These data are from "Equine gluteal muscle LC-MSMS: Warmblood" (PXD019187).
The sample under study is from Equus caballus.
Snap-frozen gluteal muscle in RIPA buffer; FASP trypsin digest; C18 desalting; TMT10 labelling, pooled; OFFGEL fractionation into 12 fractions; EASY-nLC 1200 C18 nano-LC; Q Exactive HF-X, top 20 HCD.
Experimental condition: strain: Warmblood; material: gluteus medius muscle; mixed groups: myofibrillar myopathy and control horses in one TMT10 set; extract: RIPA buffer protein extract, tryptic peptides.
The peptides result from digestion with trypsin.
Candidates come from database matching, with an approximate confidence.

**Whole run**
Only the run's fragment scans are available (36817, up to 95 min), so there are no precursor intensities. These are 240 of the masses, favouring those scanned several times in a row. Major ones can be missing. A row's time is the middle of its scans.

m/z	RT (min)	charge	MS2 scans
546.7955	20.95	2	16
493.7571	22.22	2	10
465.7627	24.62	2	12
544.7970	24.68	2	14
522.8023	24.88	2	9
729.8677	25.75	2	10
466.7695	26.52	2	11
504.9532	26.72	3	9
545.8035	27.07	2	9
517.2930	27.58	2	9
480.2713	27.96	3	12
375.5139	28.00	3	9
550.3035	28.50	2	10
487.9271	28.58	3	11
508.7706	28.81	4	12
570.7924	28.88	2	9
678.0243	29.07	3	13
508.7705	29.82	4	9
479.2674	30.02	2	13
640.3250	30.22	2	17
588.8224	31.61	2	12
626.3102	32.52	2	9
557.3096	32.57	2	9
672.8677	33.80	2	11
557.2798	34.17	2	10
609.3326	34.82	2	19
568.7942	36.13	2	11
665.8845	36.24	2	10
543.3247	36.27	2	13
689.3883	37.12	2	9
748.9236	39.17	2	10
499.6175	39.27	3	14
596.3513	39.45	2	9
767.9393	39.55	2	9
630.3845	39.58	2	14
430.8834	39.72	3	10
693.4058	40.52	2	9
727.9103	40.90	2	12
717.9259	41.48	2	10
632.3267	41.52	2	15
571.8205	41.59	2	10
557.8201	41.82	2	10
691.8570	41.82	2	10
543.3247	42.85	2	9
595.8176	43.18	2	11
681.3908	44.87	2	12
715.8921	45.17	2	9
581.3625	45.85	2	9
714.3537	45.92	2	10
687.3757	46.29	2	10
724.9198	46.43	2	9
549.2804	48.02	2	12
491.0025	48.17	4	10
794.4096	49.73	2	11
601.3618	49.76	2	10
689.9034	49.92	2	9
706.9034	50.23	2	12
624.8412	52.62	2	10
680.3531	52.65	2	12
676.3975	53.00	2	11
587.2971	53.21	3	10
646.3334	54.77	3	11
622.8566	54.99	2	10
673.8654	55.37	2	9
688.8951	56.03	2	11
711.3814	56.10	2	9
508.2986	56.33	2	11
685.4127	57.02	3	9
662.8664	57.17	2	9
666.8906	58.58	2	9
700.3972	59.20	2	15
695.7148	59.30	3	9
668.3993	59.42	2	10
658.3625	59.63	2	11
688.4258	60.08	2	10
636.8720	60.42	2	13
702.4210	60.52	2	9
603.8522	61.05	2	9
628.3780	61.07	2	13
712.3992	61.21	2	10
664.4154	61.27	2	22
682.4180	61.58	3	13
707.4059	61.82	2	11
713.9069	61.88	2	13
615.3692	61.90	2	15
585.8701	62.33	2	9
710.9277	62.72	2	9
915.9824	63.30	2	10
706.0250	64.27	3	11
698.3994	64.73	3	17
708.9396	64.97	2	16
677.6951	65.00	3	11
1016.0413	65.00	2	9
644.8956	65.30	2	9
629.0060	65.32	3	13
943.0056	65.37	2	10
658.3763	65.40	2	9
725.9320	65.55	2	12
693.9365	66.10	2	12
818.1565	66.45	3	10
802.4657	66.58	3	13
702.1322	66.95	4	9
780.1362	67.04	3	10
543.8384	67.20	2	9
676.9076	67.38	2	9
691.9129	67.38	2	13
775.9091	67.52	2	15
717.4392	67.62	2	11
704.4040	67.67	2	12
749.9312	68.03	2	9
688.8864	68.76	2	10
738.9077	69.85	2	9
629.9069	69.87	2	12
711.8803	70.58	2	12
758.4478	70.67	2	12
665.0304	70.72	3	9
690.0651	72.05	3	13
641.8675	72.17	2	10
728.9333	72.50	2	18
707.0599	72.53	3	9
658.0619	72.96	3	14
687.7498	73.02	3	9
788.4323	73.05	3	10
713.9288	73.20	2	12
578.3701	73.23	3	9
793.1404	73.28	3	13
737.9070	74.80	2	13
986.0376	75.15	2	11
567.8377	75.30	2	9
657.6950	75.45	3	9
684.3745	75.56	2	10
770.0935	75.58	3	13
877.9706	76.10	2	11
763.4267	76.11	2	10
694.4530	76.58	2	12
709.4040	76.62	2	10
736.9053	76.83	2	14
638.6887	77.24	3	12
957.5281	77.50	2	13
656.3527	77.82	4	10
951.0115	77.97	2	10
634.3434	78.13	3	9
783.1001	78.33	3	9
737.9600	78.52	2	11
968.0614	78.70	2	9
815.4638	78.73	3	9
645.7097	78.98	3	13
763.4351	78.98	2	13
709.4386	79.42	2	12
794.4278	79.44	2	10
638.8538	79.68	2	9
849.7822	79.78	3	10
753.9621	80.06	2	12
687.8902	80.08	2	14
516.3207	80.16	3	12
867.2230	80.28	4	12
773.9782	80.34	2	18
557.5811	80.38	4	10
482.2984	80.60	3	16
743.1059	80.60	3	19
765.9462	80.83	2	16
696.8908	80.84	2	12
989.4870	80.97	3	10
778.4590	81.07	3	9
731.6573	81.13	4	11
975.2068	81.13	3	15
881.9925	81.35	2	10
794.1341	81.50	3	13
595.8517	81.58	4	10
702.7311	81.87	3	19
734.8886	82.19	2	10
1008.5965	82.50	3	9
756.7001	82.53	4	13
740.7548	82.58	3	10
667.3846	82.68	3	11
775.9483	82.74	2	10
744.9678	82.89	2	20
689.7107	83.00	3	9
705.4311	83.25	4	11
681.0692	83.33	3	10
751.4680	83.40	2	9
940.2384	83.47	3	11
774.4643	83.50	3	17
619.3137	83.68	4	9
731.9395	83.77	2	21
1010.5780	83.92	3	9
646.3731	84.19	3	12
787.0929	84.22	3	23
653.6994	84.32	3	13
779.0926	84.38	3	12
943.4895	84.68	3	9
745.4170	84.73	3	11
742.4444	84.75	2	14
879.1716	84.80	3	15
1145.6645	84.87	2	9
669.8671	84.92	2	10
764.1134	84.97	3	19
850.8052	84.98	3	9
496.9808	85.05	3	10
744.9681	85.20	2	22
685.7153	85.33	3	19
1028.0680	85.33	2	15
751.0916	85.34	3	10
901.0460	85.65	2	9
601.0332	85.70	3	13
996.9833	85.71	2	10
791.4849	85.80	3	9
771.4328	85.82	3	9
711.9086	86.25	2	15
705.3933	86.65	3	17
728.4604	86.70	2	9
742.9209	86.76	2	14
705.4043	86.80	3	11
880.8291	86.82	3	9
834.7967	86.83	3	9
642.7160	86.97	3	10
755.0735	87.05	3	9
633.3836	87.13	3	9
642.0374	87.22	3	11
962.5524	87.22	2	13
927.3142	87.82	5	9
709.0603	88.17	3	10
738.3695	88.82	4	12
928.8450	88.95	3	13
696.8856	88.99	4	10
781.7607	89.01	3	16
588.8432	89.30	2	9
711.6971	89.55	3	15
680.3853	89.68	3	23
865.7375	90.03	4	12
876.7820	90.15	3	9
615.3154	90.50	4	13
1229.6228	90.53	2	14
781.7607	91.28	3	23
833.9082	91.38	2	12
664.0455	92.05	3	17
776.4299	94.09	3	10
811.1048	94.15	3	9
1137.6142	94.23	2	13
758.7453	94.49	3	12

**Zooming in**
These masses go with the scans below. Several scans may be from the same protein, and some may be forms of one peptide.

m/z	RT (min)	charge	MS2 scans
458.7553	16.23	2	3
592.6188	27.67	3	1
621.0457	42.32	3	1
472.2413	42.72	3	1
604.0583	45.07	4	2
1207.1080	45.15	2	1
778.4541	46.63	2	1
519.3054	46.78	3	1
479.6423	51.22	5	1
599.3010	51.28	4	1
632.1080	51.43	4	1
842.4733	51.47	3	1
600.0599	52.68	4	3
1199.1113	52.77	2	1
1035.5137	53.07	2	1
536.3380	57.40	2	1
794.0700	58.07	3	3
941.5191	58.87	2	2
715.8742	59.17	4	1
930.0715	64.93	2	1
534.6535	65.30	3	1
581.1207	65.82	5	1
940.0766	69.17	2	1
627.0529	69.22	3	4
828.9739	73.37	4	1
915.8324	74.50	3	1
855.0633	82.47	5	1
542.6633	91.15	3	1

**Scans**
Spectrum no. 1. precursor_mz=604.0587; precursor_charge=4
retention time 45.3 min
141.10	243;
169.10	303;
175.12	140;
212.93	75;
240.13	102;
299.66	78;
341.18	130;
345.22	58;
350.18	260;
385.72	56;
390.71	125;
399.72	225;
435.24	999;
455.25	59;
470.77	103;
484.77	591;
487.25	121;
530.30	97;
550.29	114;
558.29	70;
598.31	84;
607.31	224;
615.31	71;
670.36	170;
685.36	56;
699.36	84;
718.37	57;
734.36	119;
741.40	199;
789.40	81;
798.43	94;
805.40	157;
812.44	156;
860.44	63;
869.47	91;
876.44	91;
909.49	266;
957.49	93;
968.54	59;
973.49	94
Likeliest peptide: (tmt)-SGSHTVAVMNVGAPAAGM(ox)NAAVR, 0.99
Peak identities: 141.10: AP-28 internal | 169.10: AP internal | 175.12: y1 | 240.13: APA internal | 299.66: b4^2 | 341.18: b5-18^2 | 345.22: y3 | 350.18: b5^2 | 390.71: b6-18^2 | 399.72: b6^2 | 435.24: b7^2 | 455.25: y10-64^2 | 484.77: b8^2 | 487.25: y10^2 | 530.30: y5 | 550.29: b9^2 | 598.31: b4 | 607.31: b10^2 | 670.36: y7-64 | 685.36: b12^2 | 699.36: b5 | 734.36: y7 | 741.40: y8-64 | 798.43: b6 | 805.40: y8 | 812.44: y9-64 | 860.44: b17-17^2 | 869.47: b7 | 876.44: y9 | 909.49: y10-64 | 968.54: b8 | 973.49: y10

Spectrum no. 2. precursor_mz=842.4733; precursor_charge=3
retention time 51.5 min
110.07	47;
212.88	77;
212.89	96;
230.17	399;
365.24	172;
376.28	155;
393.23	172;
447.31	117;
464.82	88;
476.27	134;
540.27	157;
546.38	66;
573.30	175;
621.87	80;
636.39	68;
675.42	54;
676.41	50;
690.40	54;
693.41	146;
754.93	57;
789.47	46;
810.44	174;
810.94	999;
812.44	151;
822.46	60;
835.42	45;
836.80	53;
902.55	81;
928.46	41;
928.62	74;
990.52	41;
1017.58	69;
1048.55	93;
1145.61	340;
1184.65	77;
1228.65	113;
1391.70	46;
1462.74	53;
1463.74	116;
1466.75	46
Likeliest peptide: (tmt)-IIK(tmt)DGEQHEDLNEVAK(tmt), 0.99
Peak identities: 110.07: Imm-H | 230.17: whole tag | 376.28: y1 | 447.31: y2 | 464.82: b4^2 | 546.38: y3 | 621.87: b7^2 | 675.42: y4 | 690.40: b8^2 | 754.93: b9^2 | 789.47: y5 | 812.44: b10^2 | 836.80: p-17^3 | 902.55: y6 | 928.62: b4 | 990.52: b13^2 | 1017.58: y7
Likely co-fragmented peptide: (tmt)-YM(ox)PPEEGPYK(tmt) (2+, m/z 842.93): 540.27: b2 | 636.39: y3 | 693.41: y4 | 822.46: y5 | 1048.55: y7 | 1145.61: y8

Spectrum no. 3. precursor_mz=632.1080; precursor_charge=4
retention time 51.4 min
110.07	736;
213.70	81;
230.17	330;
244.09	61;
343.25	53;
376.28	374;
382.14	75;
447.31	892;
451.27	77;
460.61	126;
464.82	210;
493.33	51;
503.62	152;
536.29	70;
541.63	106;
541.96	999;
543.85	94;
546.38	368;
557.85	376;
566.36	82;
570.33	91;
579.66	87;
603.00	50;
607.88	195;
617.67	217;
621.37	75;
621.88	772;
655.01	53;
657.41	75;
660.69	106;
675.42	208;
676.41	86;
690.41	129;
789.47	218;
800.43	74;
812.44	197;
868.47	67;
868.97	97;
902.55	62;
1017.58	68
The same neutral mass as scan 2, at another charge and at about the same time. Shared peaks include scan 2's b10^2, y1, y2, y3, y4, y5, y6 and y7.
Likeliest peptide: (tmt)-IIK(tmt)DGEQHEDLNEVAK(tmt), 0.99
Peak identities: 110.07: Imm-H | 230.17: whole tag | 244.09: NE internal | 343.25: b1 | 376.28: y1 | 382.14: HED internal | 447.31: y2 | 460.61: b8^3 | 464.82: b4^2 | 493.33: b5^2 | 503.62: b9^3 | 541.96: b10^3 | 546.38: y3 | 557.85: b6^2 | 579.66: b11^3 | 617.67: b12^3 | 621.88: b7^2 | 657.41: y4-18 | 660.69: b13^3 | 675.42: y4 | 690.41: b8^2 | 789.47: y5 | 812.44: b10^2 | 868.97: b11^2 | 902.55: y6 | 1017.58: y7

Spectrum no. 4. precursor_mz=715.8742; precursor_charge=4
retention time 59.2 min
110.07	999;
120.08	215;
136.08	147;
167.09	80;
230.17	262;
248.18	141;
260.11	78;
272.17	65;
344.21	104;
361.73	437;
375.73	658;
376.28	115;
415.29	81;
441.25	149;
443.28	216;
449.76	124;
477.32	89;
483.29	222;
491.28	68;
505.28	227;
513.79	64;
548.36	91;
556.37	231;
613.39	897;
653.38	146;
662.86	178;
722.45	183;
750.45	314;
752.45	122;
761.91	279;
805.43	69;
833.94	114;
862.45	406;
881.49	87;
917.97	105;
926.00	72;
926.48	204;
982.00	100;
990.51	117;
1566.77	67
Likeliest peptide: (tmt)-NVLGHMQQGGSPTPFDRNFATK(tmt), 0.99
Peak identities: 110.07: Imm-H | 120.08: Imm-F | 230.17: whole tag | 260.11: MQ internal | 344.21: b1 | 375.73: b5^2 | 376.28: y1 | 415.29: a2 | 441.25: b6^2 | 443.28: b2 | 477.32: y2 | 483.29: y6^2 | 505.28: b7^2 | 548.36: y3 | 556.37: b3 | 613.39: b4 | 662.86: y9^2 | 722.45: a5 | 750.45: b5 | 761.91: y11^2 | 805.43: y12^2 | 833.94: y13^2 | 862.45: y14^2 | 881.49: b6 | 917.97: y15-17^2 | 926.48: y15^2 | 982.00: y16-17^2 | 990.51: y16^2

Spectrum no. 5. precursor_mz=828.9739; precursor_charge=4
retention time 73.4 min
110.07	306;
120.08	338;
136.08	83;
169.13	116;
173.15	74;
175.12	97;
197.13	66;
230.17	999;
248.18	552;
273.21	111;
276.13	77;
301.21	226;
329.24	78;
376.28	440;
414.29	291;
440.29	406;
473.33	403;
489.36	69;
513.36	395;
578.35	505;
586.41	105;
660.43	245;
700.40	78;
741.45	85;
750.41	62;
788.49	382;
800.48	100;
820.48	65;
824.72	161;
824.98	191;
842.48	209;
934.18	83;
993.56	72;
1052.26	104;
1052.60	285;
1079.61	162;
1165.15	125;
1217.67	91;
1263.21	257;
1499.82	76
Likeliest peptide: (tmt)-ALVFQPVTELK(tmt)EQTDFEHRIPK(tmt), 0.99
Peak identities: 110.07: Imm-H | 120.08: Imm-F | 169.13: PV-28 internal | 197.13: PV internal | 230.17: whole tag | 273.21: a1 | 276.13: FQ internal | 301.21: b1 | 376.28: y1 | 414.29: b2 | 440.29: y5^2 | 473.33: y2 | 513.36: b3 | 578.35: y7^2 | 586.41: y3 | 660.43: b4 | 700.40: y13^3 | 750.41: y10^2 | 788.49: b5 | 824.72: p-17^4 | 824.98: p-17^4 iso1 | 842.48: y17^3 | 934.18: y19^3 | 993.56: y12^2 | 1079.61: b15^2 | 1165.15: y15^2 | 1217.67: b17^2 | 1263.21: y17^2 | 1499.82: y10

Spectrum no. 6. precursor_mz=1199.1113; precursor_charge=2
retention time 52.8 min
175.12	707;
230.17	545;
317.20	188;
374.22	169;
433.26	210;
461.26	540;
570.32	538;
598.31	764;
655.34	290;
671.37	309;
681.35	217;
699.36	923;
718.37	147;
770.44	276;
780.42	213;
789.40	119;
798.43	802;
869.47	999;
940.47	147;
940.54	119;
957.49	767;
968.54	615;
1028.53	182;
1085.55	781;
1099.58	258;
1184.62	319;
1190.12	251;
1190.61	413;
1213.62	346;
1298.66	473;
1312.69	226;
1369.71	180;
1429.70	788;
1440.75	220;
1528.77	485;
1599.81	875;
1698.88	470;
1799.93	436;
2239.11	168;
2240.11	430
Compared with scan 1, this peptide measures about 16.00 Da lighter. The peaks in common include that scan's b4, b5, b6, b7, b8 and y1. Moved by the same mass: that scan's y7 to 718.37, y8 to 789.40, y10 to 957.49.
Likeliest peptide: (tmt)-SGSHTVAVMNVGAPAAGMNAAVR, 0.99
Peak identities: 175.12: y1 | 230.17: whole tag | 317.20: b1 | 374.22: b2 | 433.26: a3 | 461.26: b3 | 570.32: a4 | 598.31: b4 | 671.37: a5 | 681.35: b5-18 | 699.36: b5 | 718.37: y7 | 770.44: a6 | 780.42: b6-18 | 789.40: y8 | 798.43: b6 | 869.47: b7 | 940.47: y10-17 | 940.54: a8 | 957.49: y10 | 968.54: b8 | 1028.53: y11 | 1085.55: y12 | 1099.58: b9 | 1184.62: y13 | 1190.12: p-18^2 | 1190.61: p-17^2 | 1213.62: b10 | 1298.66: y14 | 1312.69: b11 | 1369.71: b12 | 1429.70: y15 | 1440.75: b13 | 1528.77: y16 | 1599.81: y17 | 1698.88: y18 | 1799.93: y19

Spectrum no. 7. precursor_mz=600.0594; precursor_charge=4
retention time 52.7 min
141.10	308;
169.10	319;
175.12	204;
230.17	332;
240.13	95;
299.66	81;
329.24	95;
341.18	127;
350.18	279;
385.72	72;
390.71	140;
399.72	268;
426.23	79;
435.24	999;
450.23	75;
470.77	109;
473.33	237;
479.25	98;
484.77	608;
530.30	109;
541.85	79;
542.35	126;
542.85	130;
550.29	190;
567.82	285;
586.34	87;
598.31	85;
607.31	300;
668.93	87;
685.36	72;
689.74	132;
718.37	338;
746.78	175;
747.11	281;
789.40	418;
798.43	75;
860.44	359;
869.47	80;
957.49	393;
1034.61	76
The same neutral mass as scan 6, at another charge and at about the same time. Recurring here: scan 6's b4, b6, b7, y1, y7, y8 and y10.
Likeliest peptide: (tmt)-SGSHTVAVMNVGAPAAGMNAAVR, 0.99
Peak identities: 141.10: AP-28 internal | 169.10: AP internal | 175.12: y1 | 230.17: whole tag | 240.13: APA internal | 299.66: b4^2 | 341.18: b5-18^2 | 350.18: b5^2 | 390.71: b6-18^2 | 399.72: b6^2 | 426.23: b7-18^2 | 435.24: b7^2 | 479.25: y10^2 | 484.77: b8^2 | 530.30: y5 | 550.29: b9^2 | 598.31: b4 | 607.31: b10^2 | 685.36: b12^2 | 718.37: y7 | 789.40: y8 | 798.43: b6 | 860.44: y9 | 869.47: b7 | 957.49: y10

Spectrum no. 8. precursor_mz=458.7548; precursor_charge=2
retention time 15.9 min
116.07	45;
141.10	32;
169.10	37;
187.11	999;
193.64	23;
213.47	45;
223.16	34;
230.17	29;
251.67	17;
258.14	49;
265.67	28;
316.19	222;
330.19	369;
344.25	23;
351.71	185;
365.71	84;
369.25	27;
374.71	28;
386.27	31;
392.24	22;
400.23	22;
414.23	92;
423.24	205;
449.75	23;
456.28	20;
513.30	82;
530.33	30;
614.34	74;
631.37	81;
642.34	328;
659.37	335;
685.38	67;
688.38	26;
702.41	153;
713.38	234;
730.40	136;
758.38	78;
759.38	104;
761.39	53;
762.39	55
Likeliest peptide: (tmt)-RSGEAPA, 0.99
Peak identities: 169.10: y2-18 | 187.11: y2 | 230.17: whole tag | 258.14: y3 | 330.19: b4^2 | 365.71: b5^2 | 386.27: b1 | 414.23: b6^2 | 449.75: p-18^2 | 456.28: b2-17 | 513.30: b3-17 | 530.33: b3 | 631.37: a4 | 642.34: b4-17 | 659.37: b4 | 702.41: a5 | 713.38: b5-17 | 730.40: b5

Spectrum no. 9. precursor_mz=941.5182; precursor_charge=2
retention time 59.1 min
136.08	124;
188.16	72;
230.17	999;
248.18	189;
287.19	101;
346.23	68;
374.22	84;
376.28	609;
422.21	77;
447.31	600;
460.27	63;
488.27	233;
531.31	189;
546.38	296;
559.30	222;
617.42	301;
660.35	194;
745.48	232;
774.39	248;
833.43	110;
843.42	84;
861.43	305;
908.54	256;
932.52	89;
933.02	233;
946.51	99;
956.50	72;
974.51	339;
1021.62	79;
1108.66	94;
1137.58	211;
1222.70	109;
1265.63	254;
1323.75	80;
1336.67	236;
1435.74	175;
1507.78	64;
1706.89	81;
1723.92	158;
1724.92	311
Likeliest peptide: (tmt)-GSNATNSLYQAVAK(tmt), 0.99
Peak identities: 136.08: Imm-Y | 230.17: whole tag | 287.19: b1 | 346.23: a2 | 374.22: b2 | 376.28: y1 | 447.31: y2 | 460.27: a3 | 488.27: b3 | 531.31: a4 | 546.38: y3 | 559.30: b4 | 617.42: y4 | 660.35: b5 | 745.48: y5 | 774.39: b6 | 833.43: a7 | 843.42: b7-18 | 861.43: b7 | 908.54: y6 | 932.52: p-18^2 | 933.02: p-17^2 | 946.51: a8 | 956.50: b8-18 | 974.51: b8 | 1021.62: y7 | 1108.66: y8 | 1137.58: b9 | 1222.70: y9 | 1265.63: b10 | 1323.75: y10 | 1336.67: b11 | 1435.74: b12

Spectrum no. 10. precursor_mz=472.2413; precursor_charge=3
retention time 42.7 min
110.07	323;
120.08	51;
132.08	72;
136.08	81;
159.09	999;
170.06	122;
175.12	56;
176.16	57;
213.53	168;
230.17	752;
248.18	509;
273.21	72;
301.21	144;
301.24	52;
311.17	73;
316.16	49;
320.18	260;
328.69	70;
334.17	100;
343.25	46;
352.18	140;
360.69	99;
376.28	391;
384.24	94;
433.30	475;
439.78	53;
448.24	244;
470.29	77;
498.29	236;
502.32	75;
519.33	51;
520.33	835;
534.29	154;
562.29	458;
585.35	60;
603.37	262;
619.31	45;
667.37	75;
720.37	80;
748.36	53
Likeliest peptide: (tmt)-AM(ox)NWM(ox)SGK(tmt), 0.99
Peak identities: 159.09: Imm-W | 230.17: whole tag | 273.21: a1 | 301.21: b1 | 376.28: y1 | 384.24: b2-64 | 433.30: y2 | 448.24: b2 | 498.29: b3-64 | 502.32: y3-18 | 520.33: y3 | 534.29: a3 | 562.29: b3 | 603.37: y4-64 | 667.37: y4 | 720.37: a4 | 748.36: b4

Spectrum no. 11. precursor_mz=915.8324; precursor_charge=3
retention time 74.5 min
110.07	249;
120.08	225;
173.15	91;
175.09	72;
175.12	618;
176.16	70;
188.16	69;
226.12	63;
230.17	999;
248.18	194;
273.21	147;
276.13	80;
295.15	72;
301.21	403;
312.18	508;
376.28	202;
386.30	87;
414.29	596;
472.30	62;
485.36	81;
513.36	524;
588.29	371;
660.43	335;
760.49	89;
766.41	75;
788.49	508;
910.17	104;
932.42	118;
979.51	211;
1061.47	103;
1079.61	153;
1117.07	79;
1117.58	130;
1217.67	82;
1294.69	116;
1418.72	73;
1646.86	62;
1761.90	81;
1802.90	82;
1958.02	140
Against scan 5, this peptide measures about 567.39 Da lighter. The peaks in common include scan 5's b1, b2, b3, b4, b5, b15^2 and b17^2. Shifted by that mass, divided by the ion's charge: scan 5's y10 to 932.42 (y7 here), y17^2 to 979.51 (y14^2 here).
Likeliest peptide: (tmt)-ALVFQPVTELK(tmt)EQTDFEHR, 0.99
Peak identities: 110.07: Imm-H | 120.08: Imm-F | 175.12: y1 | 226.12: QP internal | 230.17: whole tag | 273.21: a1 | 276.13: FQ internal | 295.15: y2-17 | 301.21: b1 | 312.18: y2 | 386.30: a2 | 414.29: b2 | 485.36: a3 | 513.36: b3 | 588.29: y4 | 660.43: b4 | 760.49: a5 | 766.41: y10^2 | 788.49: b5 | 910.17: p-17^3 | 932.42: y7 | 979.51: y14^2 | 1061.47: y8 | 1079.61: b15^2 | 1117.07: y16^2 | 1117.58: y16^2 iso1 | 1217.67: b17^2 | 1418.72: y9 | 1761.90: y12 | 1958.02: y14

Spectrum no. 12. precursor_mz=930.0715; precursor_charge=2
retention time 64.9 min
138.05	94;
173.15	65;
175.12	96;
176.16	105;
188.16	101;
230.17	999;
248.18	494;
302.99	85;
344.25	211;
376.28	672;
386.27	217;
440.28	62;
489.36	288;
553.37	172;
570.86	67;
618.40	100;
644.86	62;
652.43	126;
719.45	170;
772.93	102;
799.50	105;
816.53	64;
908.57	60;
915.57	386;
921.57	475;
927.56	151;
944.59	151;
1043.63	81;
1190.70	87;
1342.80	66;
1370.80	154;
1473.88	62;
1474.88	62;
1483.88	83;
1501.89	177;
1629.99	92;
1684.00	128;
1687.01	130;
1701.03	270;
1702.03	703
Likeliest peptide: (tmt)-RALVFQPVTELK(tmt), 0.99
Peak identities: 230.17: whole tag | 376.28: y1 | 386.27: b1 | 440.28: b2-17 | 489.36: y2 | 553.37: b3-17 | 570.86: b8^2 | 618.40: y3 | 652.43: b4-17 | 719.45: y4 | 799.50: b5-17 | 816.53: b5 | 915.57: y6 | 921.57: p-17^2 | 927.56: b6-17 | 944.59: b6 | 1043.63: y7 | 1190.70: y8 | 1342.80: a10 | 1370.80: b10 | 1473.88: y11 | 1474.88: y11 iso1 | 1483.88: b11

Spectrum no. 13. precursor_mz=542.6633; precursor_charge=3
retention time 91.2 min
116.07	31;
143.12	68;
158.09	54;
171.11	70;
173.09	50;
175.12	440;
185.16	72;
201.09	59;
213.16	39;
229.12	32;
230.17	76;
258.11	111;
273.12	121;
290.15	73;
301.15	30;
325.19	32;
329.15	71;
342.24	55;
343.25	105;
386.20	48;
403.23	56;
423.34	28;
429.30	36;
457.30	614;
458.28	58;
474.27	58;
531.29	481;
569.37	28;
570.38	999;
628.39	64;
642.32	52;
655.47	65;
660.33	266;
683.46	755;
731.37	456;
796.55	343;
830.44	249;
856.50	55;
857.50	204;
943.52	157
Likeliest peptide: (tmt)-LNIIIVAEGAIDR, 0.99
Peak identities: 143.12: VA-28 internal | 158.09: y1-17 | 171.11: VA internal | 173.09: AE-28 internal | 175.12: y1 | 185.16: IV-28 internal | 201.09: AE internal | 213.16: IV internal | 229.12: ID internal | 230.17: whole tag | 258.11: AEG internal | 273.12: y2-17 | 290.15: y2 | 329.15: AEGA internal | 343.25: b1 | 386.20: y3-17 | 403.23: y3 | 429.30: a2 | 457.30: b2 | 474.27: y4 | 531.29: y5 | 570.38: b3 | 642.32: y6-18 | 655.47: a4 | 660.33: y6 | 683.46: b4 | 731.37: y7 | 796.55: b5 | 830.44: y8 | 943.52: y9

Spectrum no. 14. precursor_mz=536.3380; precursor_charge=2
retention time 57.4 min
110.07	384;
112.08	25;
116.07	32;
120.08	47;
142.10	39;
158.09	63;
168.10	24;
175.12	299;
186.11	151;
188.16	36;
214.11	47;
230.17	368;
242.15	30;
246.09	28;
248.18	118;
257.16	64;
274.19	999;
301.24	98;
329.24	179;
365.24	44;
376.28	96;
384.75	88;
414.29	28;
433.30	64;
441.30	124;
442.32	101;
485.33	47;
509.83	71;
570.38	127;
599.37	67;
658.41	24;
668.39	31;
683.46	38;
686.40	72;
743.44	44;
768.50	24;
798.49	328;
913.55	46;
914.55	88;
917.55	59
Likeliest peptide: (tmt)-VIQLDVR, 0.99
Peak identities: 158.09: y1-17 | 175.12: y1 | 230.17: whole tag | 242.15: IQ internal | 257.16: y2-17 | 274.19: y2 | 301.24: a1 | 329.24: b1 | 442.32: b2 | 570.38: b3 | 683.46: b4 | 743.44: y6 | 798.49: b5

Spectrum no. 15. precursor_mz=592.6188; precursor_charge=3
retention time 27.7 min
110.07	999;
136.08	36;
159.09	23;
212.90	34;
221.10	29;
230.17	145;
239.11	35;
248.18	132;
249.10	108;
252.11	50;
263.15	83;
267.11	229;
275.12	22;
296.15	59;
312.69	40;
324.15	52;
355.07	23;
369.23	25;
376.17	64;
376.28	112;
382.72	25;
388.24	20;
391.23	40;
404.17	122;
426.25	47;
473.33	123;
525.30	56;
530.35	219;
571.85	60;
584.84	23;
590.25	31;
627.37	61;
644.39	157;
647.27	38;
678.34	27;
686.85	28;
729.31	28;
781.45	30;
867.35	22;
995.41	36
Likeliest peptide: (ac)-SHHWGYGQHNGPK(tmt), 0.99
Peak identities: 110.07: Imm-H | 136.08: Imm-Y | 159.09: Imm-W | 230.17: whole tag | 239.11: a2 | 249.10: b2-18 | 252.11: HN internal | 267.11: b2 | 275.12: HH internal | 296.15: HW-28 internal | 324.15: HW internal | 376.17: a3 | 376.28: y1 | 382.72: y5-17^2 | 391.23: y5^2 | 404.17: b3 | 473.33: y2 | 530.35: y3 | 590.25: b4 | 627.37: y4-17 | 644.39: y4 | 647.27: b5 | 678.34: y10-17^2 | 686.85: y10^2 | 781.45: y5 | 867.35: b7 | 995.41: b8

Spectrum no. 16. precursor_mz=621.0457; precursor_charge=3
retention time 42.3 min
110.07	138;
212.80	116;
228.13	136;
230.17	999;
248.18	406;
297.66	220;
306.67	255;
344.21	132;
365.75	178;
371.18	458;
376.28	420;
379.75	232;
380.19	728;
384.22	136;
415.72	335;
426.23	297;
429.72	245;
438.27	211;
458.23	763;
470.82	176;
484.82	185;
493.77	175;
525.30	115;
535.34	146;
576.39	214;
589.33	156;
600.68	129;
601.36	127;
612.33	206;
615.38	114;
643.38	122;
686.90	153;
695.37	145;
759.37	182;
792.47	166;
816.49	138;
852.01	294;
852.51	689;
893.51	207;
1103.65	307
Likeliest peptide: (tmt)-NGK(tmt)PITSESIK(tmt), 0.99
Peak identities: 230.17: whole tag | 344.21: b1 | 376.28: y1 | 379.75: b3^2 | 484.82: b5^2 | 535.34: b6^2 | 576.39: y3 | 615.38: p-17^3 | 643.38: b8^2 | 686.90: b9^2 | 792.47: y5 | 893.51: y6 | 1103.65: y8

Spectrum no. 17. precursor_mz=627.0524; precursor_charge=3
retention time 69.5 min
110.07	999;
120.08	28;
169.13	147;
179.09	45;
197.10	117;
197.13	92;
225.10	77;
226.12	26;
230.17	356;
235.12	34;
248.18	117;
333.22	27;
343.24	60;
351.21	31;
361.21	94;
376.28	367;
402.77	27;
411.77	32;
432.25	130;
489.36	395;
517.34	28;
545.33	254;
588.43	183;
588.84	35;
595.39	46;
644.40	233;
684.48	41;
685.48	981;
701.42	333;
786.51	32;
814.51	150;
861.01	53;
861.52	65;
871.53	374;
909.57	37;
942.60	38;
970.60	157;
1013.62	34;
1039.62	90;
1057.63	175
Likeliest peptide: (tmt)-MALVGLGVSHPVLK(tmt), 0.99
Peak identities: 110.07: Imm-H | 169.13: PV-28 internal | 197.10: SH-28 internal | 197.13: PV internal | 225.10: SH internal | 230.17: whole tag | 235.12: HP internal | 333.22: a1 | 343.24: y4^2 | 361.21: b1 | 376.28: y1 | 411.77: y5^2 | 432.25: b2 | 489.36: y2 | 517.34: a3 | 545.33: b3 | 588.43: y3 | 588.84: b10-18^2 | 644.40: b4 | 685.48: y4 | 701.42: b5 | 786.51: a6 | 814.51: b6 | 871.53: b7 | 909.57: y6 | 942.60: a8 | 970.60: b8 | 1039.62: b9-18 | 1057.63: b9

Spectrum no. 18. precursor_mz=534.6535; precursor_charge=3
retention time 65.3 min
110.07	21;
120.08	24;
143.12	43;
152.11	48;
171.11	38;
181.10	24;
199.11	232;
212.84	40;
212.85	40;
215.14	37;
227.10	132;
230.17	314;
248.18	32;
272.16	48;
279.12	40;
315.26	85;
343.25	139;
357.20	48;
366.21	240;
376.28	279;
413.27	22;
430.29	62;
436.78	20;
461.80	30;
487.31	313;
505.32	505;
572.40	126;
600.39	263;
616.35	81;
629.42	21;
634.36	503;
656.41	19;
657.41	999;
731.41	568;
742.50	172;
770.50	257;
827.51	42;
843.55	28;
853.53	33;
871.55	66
Likeliest peptide: (tmt)-ISGLGLTPEEK(tmt), 0.99
Peak identities: 143.12: GL-28 internal | 171.11: GL internal | 181.10: TP-18 internal | 199.11: TP internal | 215.14: LT internal | 227.10: PE internal | 230.17: whole tag | 272.16: GLT internal | 315.26: a1 | 343.25: b1 | 357.20: y4-18^2 | 366.21: y4^2 | 376.28: y1 | 430.29: b2 | 487.31: b3 | 505.32: y2 | 572.40: a4 | 600.39: b4 | 616.35: y3-18 | 629.42: a5 | 634.36: y3 | 657.41: b5 | 731.41: y4 | 742.50: a6 | 770.50: b6 | 843.55: a7 | 853.53: b7-18 | 871.55: b7

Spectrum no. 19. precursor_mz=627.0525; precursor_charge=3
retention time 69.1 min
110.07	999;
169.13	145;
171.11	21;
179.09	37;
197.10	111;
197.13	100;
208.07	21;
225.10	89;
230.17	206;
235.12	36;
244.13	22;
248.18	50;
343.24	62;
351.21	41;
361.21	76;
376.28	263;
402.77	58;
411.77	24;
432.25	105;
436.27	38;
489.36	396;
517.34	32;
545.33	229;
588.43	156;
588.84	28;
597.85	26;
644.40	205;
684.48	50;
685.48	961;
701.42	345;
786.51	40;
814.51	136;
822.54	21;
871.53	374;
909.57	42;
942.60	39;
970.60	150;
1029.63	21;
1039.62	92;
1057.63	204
The same precursor as scan 17 and at about the same time. The peaks in common include that scan's b9, y1, y2, y3, y4, y4^2, y5^2 and y6.
Likeliest peptide: (tmt)-MALVGLGVSHPVLK(tmt), 0.99
Peak identities: 110.07: Imm-H | 169.13: PV-28 internal | 171.11: GL internal | 197.10: SH-28 internal | 197.13: PV internal | 225.10: SH internal | 230.17: whole tag | 235.12: HP internal | 244.13: GVS internal | 343.24: y4^2 | 361.21: b1 | 376.28: y1 | 411.77: y5^2 | 432.25: b2 | 489.36: y2 | 517.34: a3 | 545.33: b3 | 588.43: y3 | 588.84: b10-18^2 | 597.85: b10^2 | 644.40: b4 | 685.48: y4 | 701.42: b5 | 786.51: a6 | 814.51: b6 | 822.54: y5 | 871.53: b7 | 909.57: y6 | 942.60: a8 | 970.60: b8 | 1029.63: a9 | 1039.62: b9-18 | 1057.63: b9

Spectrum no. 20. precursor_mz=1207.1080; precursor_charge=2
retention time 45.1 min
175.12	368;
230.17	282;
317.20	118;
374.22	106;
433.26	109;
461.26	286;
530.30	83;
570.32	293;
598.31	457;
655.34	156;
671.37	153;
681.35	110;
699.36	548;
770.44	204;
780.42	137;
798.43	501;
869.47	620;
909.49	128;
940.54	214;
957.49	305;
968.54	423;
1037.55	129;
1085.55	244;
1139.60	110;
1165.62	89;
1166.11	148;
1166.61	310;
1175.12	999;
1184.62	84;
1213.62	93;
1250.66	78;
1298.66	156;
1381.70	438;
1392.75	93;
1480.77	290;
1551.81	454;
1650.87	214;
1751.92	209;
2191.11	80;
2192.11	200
Same neutral mass as scan 1, at another charge and at about the same time. A modification may sit on another residue here, which would move the fragments between the two sites. The peaks in common include that scan's b4, b5, b6, b7, b8, y1 and y5.
Likeliest peptide: (tmt)-SGSHTVAVM(ox)NVGAPAAGMNAAVR, 0.99
Peak identities: 175.12: y1 | 230.17: whole tag | 317.20: b1 | 374.22: b2 | 433.26: a3 | 461.26: b3 | 530.30: y5 | 570.32: a4 | 598.31: b4 | 671.37: a5 | 681.35: b5-18 | 699.36: b5 | 770.44: a6 | 780.42: b6-18 | 798.43: b6 | 869.47: b7 | 940.54: a8 | 957.49: y10 | 968.54: b8 | 1085.55: y12 | 1165.62: b10-64 | 1175.12: p-64^2 | 1184.62: y13 | 1298.66: y14 | 1381.70: y15-64 | 1392.75: b13-64 | 1480.77: y16-64 | 1551.81: y17-64 | 1650.87: y18-64 | 1751.92: y19-64

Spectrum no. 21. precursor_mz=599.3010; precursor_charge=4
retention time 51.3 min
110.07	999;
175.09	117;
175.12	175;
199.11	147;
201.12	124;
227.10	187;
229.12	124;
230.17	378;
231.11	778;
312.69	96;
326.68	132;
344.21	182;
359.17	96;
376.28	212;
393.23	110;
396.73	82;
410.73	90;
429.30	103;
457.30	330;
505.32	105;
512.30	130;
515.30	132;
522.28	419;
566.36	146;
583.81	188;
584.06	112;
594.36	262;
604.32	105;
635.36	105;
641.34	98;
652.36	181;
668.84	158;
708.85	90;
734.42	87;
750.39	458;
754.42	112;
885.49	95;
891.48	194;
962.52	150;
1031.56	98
Likeliest peptide: (tmt)-YEIDLDTSEHAHLEHISR, 0.99
Peak identities: 110.07: Imm-H | 175.12: y1 | 230.17: whole tag | 393.23: b1 | 512.30: y4 | 522.28: b2 | 635.36: b3 | 641.34: y5 | 708.85: y12^2 | 750.39: b4 | 754.42: y6 | 891.48: y7 | 962.52: y8

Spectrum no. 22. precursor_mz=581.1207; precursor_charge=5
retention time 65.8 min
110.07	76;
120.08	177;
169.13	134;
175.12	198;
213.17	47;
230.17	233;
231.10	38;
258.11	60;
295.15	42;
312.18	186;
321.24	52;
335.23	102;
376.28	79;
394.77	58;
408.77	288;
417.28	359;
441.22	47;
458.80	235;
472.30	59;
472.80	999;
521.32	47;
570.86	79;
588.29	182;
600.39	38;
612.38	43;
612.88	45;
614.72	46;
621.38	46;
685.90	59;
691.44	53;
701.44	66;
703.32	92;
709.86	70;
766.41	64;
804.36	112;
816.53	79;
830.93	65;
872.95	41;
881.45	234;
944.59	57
Against scan 11, the neutral mass is about 156.09 Da heavier. Recurring here: that scan's y1, y2, y4 and y10^2. Moved by the same mass: that scan's b4 to 816.53 (b5 here), b5 to 944.59 (b6 here).
Likeliest peptide: (tmt)-RALVFQPVTELK(tmt)EQTDFEHR, 0.99
Peak identities: 110.07: Imm-H | 120.08: Imm-F | 175.12: y1 | 230.17: whole tag | 231.10: TE internal | 258.11: EQ internal | 295.15: y2-17 | 312.18: y2 | 335.23: b4^2 | 408.77: b5^2 | 441.22: y3 | 472.80: b6^2 | 521.32: b7^2 | 570.86: b8^2 | 588.29: y4 | 600.39: ELK(tmt) internal | 612.38: b9-18^2 | 612.88: b9-18^2 iso1 | 621.38: b9^2 | 685.90: b10^2 | 701.44: TELK(tmt) internal | 703.32: y5 | 709.86: y9^2 | 766.41: y10^2 | 804.36: y6 | 816.53: b5 | 830.93: y11^2 | 872.95: y12-17^2 | 881.45: y12^2 | 944.59: b6

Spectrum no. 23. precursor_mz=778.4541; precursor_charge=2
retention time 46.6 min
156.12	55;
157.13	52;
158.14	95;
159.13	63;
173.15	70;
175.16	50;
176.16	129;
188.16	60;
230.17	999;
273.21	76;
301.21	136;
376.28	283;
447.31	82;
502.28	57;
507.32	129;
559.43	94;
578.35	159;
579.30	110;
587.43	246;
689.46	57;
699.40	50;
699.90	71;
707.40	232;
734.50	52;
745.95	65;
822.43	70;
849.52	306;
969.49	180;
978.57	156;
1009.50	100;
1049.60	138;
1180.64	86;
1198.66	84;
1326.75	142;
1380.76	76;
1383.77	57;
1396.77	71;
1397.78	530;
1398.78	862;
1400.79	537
Likeliest peptide: (tmt)-K(tmt)FDEAMK(tmt), 0.99
Peak identities: 230.17: whole tag | 376.28: y1 | 507.32: y2 | 559.43: a1 | 578.35: y3 | 587.43: b1 | 707.40: y4 | 734.50: b2 | 822.43: y5 | 849.52: b3 | 969.49: y6 | 978.57: b4 | 1049.60: b5 | 1180.64: b6

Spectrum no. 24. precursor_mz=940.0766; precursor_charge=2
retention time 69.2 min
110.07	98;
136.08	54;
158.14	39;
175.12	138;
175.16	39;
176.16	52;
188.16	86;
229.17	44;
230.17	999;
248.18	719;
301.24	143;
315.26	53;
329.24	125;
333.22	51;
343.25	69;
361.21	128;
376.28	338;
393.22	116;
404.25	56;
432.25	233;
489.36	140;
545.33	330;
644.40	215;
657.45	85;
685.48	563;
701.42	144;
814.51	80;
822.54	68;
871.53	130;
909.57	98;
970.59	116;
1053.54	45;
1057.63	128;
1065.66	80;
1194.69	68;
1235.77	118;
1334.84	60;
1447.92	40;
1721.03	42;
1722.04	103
Same neutral mass as scan 19, in a different charge state and at about the same time. Shared peaks include that scan's b7, b8, b9, y1, y2, y4, y5 and y6.
Likeliest peptide: (tmt)-MALVGLGVSHPVLK(tmt), 0.99
Peak identities: 110.07: Imm-H | 230.17: whole tag | 333.22: a1 | 361.21: b1 | 376.28: y1 | 404.25: a2 | 432.25: b2 | 489.36: y2 | 545.33: b3 | 644.40: b4 | 685.48: y4 | 701.42: b5 | 814.51: b6 | 822.54: y5 | 871.53: b7 | 909.57: y6 | 970.59: b8 | 1057.63: b9 | 1065.66: y8 | 1194.69: b10 | 1235.77: y10 | 1334.84: y11 | 1447.92: y12

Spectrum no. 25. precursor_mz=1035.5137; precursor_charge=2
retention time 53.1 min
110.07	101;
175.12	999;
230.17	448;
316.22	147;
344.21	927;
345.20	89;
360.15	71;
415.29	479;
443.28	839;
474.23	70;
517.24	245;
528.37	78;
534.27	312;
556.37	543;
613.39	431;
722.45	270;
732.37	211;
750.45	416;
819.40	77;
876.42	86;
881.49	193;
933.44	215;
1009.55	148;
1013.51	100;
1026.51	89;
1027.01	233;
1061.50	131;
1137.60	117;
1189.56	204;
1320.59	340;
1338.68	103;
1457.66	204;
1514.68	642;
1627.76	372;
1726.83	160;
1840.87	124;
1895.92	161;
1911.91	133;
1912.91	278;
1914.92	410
Relative to scan 4, the neutral mass is about 790.45 Da lighter. Recurring here: that scan's b1, b2, b3, b4, b5 and b6.
Likeliest peptide: (tmt)-NVLGHMQQGGSPTPFDR, 0.99
Peak identities: 110.07: Imm-H | 175.12: y1 | 230.17: whole tag | 316.22: a1 | 344.21: b1 | 360.15: PFD internal | 415.29: a2 | 443.28: b2 | 517.24: y4-17 | 528.37: a3 | 534.27: y4 | 556.37: b3 | 613.39: b4 | 722.45: a5 | 732.37: y6 | 750.45: b5 | 819.40: y7 | 876.42: y8 | 881.49: b6 | 933.44: y9 | 1009.55: b7 | 1026.51: p-18^2 | 1027.01: p-17^2 | 1061.50: y10 | 1137.60: b8 | 1189.56: y11 | 1320.59: y12 | 1338.68: b11 | 1457.66: y13 | 1514.68: y14 | 1627.76: y15 | 1726.83: y16 | 1895.92: b16

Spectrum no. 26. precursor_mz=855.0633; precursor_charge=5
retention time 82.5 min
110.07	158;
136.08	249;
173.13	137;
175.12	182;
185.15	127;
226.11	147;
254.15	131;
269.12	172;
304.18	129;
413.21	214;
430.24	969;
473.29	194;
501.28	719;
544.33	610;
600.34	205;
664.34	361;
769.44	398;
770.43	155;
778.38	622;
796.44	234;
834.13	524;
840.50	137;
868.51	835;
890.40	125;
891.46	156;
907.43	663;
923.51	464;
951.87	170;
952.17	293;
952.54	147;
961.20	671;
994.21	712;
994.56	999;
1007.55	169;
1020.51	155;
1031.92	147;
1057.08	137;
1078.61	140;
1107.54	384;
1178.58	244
Likeliest peptide: (tmt)-ATAAPAGVPPHPQDLEFTK(tmt)LPNGLVIASLENYAPASR, 0.99
Peak identities: 110.07: Imm-H | 136.08: Imm-Y | 175.12: y1 | 254.15: GVP internal | 269.12: PNG internal | 413.21: y4-17 | 430.24: y4 | 473.29: b3 | 501.28: y5 | 544.33: b4 | 600.34: b11^2 | 664.34: y6 | 769.44: b7 | 778.38: y7 | 796.44: b19^3 | 834.13: b20^3 | 840.50: a8 | 868.51: b8 | 890.40: y8-17 | 907.43: y8 | 923.51: b23^3 | 961.20: b24^3 | 1020.51: y9 | 1031.92: b26^3 | 1107.54: y10 | 1178.58: y11

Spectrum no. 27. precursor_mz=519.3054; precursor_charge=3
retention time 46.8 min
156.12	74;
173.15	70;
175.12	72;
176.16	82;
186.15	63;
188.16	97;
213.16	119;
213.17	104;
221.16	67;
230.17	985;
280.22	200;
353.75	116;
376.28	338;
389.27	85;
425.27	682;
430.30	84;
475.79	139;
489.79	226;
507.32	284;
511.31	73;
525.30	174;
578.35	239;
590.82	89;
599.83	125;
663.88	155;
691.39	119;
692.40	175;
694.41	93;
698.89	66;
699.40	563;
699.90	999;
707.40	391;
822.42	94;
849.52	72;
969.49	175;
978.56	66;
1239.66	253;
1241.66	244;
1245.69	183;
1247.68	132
Same neutral mass as scan 23, in a different charge state and at about the same time. Shared peaks include that scan's b3, b4, y1, y2, y3, y4, y5 and y6.
Likeliest peptide: (tmt)-K(tmt)FDEAMK(tmt), 0.99
Peak identities: 230.17: whole tag | 376.28: y1 | 425.27: b3^2 | 489.79: b4^2 | 507.32: y2 | 525.30: b5^2 | 578.35: y3 | 590.82: b6^2 | 707.40: y4 | 822.42: y5 | 849.52: b3 | 969.49: y6 | 978.56: b4

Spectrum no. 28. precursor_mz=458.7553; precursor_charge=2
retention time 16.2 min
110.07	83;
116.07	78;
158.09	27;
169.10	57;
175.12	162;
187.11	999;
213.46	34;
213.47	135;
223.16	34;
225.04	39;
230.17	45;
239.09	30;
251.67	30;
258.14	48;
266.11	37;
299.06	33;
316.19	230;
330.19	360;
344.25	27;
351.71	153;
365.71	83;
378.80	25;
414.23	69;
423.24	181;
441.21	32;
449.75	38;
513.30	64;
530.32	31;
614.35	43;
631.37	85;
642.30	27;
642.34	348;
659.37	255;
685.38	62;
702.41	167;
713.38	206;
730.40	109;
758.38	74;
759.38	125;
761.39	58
The same precursor as scan 8 and at about the same time. Recurring here: that scan's b3, b4, b4^2, b5, b5^2, b6^2, y2 and y3.
Likeliest peptide: (tmt)-RSGEAPA, 0.99
Peak identities: 169.10: y2-18 | 187.11: y2 | 230.17: whole tag | 258.14: y3 | 330.19: b4^2 | 365.71: b5^2 | 414.23: b6^2 | 449.75: p-18^2 | 513.30: b3-17 | 530.32: b3 | 631.37: a4 | 642.34: b4-17 | 659.37: b4 | 702.41: a5 | 713.38: b5-17 | 730.40: b5

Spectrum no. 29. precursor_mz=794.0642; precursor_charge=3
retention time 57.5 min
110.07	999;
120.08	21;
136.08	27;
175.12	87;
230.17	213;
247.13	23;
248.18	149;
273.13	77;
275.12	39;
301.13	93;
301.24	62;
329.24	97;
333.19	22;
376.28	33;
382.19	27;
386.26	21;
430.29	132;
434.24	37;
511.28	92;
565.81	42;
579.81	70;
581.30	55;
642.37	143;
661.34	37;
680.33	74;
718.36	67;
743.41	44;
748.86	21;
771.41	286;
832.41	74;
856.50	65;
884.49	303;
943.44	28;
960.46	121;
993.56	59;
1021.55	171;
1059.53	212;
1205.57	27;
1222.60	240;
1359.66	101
Likeliest peptide: (tmt)-VTPDELHHYVQNHFTSAR, 0.99
Peak identities: 110.07: Imm-H | 120.08: Imm-F | 136.08: Imm-Y | 175.12: y1 | 230.17: whole tag | 247.13: HH-28 internal | 273.13: HY-28 internal | 275.12: HH internal | 301.13: HY internal | 301.24: a1 | 329.24: b1 | 333.19: y3 | 430.29: b2 | 434.24: y4 | 511.28: b7^2 | 579.81: b8^2 | 581.30: y5 | 642.37: b4 | 661.34: b9^2 | 680.33: y11^2 | 718.36: y6 | 743.41: a5 | 748.86: y12^2 | 771.41: b5 | 832.41: y7 | 856.50: a6 | 884.49: b6 | 943.44: y8-17 | 960.46: y8 | 993.56: a7 | 1021.55: b7 | 1059.53: y9 | 1205.57: y10-17 | 1222.60: y10 | 1359.66: y11

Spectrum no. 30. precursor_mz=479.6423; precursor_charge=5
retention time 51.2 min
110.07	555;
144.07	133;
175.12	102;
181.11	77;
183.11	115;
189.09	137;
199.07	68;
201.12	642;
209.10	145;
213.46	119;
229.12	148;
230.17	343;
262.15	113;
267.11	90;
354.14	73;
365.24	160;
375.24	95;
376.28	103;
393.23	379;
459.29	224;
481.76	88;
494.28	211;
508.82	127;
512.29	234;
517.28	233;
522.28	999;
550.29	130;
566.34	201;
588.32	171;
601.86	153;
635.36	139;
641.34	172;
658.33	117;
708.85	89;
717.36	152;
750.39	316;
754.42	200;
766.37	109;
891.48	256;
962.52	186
Same neutral mass as scan 21, at another charge and at about the same time. Recurring here: that scan's b4, y1, y4, y5, y6, y7, y8 and y12^2.
Likeliest peptide: (tmt)-YEIDLDTSEHAHLEHISR, 0.99
Peak identities: 110.07: Imm-H | 175.12: y1 | 181.11: HA-28 internal | 183.11: IS-18 internal | 189.09: TS internal | 201.12: IS internal | 209.10: HA internal | 229.12: ID internal | 230.17: whole tag | 262.15: y2 | 267.11: EH internal | 354.14: SEH internal | 365.24: a1 | 375.24: y3 | 393.23: b1 | 481.76: y8^2 | 494.28: a2 | 512.29: y4 | 522.28: b2 | 550.29: y9^2 | 635.36: b3 | 641.34: y5 | 658.33: y11^2 | 708.85: y12^2 | 750.39: b4 | 754.42: y6 | 766.37: y13^2 | 891.48: y7 | 962.52: y8

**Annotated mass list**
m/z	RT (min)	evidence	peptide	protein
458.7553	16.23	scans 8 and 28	(tmt)-RSGEAPA	PFKM
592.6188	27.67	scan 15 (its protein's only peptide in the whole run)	(ac)-SHHWGYGQHNGPK(tmt)	CA2 (rests on one peptide)
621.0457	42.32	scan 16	(tmt)-NGK(tmt)PITSESIK(tmt)	PFKM
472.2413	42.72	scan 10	(tmt)-AM(ox)NWM(ox)SGK(tmt)	PFKM
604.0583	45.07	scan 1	(tmt)-SGSHTVAVMNVGAPAAGM(ox)NAAVR	PFKM
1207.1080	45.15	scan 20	(tmt)-SGSHTVAVM(ox)NVGAPAAGMNAAVR	PFKM
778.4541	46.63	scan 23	(tmt)-K(tmt)FDEAMK(tmt)	PFKM
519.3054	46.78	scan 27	(tmt)-K(tmt)FDEAMK(tmt)	PFKM
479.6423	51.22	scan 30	(tmt)-YEIDLDTSEHAHLEHISR	PFKM
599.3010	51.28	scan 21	(tmt)-YEIDLDTSEHAHLEHISR	PFKM
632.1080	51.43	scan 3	(tmt)-IIK(tmt)DGEQHEDLNEVAK(tmt)	AIFM1
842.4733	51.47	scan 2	(tmt)-IIK(tmt)DGEQHEDLNEVAK(tmt)	AIFM1
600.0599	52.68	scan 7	(tmt)-SGSHTVAVMNVGAPAAGMNAAVR	PFKM
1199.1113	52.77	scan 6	(tmt)-SGSHTVAVMNVGAPAAGMNAAVR	PFKM
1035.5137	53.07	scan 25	(tmt)-NVLGHMQQGGSPTPFDR	PFKM
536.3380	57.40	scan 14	(tmt)-VIQLDVR	AIFM1
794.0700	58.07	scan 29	(tmt)-VTPDELHHYVQNHFTSAR	Cytochrome b-c1 complex subunit 2, mitochondrial (K9K4B9)
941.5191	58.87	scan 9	(tmt)-GSNATNSLYQAVAK(tmt)	Cytochrome b-c1 complex subunit 2, mitochondrial (K9K4B9)
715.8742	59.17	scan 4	(tmt)-NVLGHMQQGGSPTPFDRNFATK(tmt)	PFKM
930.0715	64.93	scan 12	(tmt)-RALVFQPVTELK(tmt)	PFKM
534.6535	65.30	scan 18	(tmt)-ISGLGLTPEEK(tmt)	AIFM1
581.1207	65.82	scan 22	(tmt)-RALVFQPVTELK(tmt)EQTDFEHR	PFKM
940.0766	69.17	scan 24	(tmt)-MALVGLGVSHPVLK(tmt)	Cytochrome b-c1 complex subunit 2, mitochondrial (K9K4B9)
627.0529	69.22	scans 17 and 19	(tmt)-MALVGLGVSHPVLK(tmt)	Cytochrome b-c1 complex subunit 2, mitochondrial (K9K4B9)
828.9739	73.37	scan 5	(tmt)-ALVFQPVTELK(tmt)EQTDFEHRIPK(tmt)	PFKM
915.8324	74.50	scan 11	(tmt)-ALVFQPVTELK(tmt)EQTDFEHR	PFKM
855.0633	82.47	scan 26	(tmt)-ATAAPAGVPPHPQDLEFTK(tmt)LPNGLVIASLENYAPASR	Cytochrome b-c1 complex subunit 2, mitochondrial (K9K4B9)
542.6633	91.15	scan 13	(tmt)-LNIIIVAEGAIDR	PFKM

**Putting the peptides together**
- Scans 1, 4, 5, 6, 7, 8, 10, 11, 12, 13, 16, 20, 21, 22, 23, 25, 27, 28 and 30: 13 peptides of ATP-dependent 6-phosphofructokinase, muscle type (PFKM, Q867C9). These scans cover residues 257-280, 366-372, 398-420, 657-678, 683-690, 716-738, 755-772 and 774-780 of its 780 residues.
- Scans 2, 3, 14 and 18: 3 peptides of Apoptosis-inducing factor 1, mitochondrial (AIFM1, F6WXF6). These scans cover residues 99-109, 233-239 and 603-618 of its 625 residues.
- Scans 9, 17, 19, 24, 26 and 29: 4 peptides of Cytochrome b-c1 complex subunit 2, mitochondrial (K9K4B9). These scans cover residues 24-60, 200-231 and 302-315 of its 453 residues.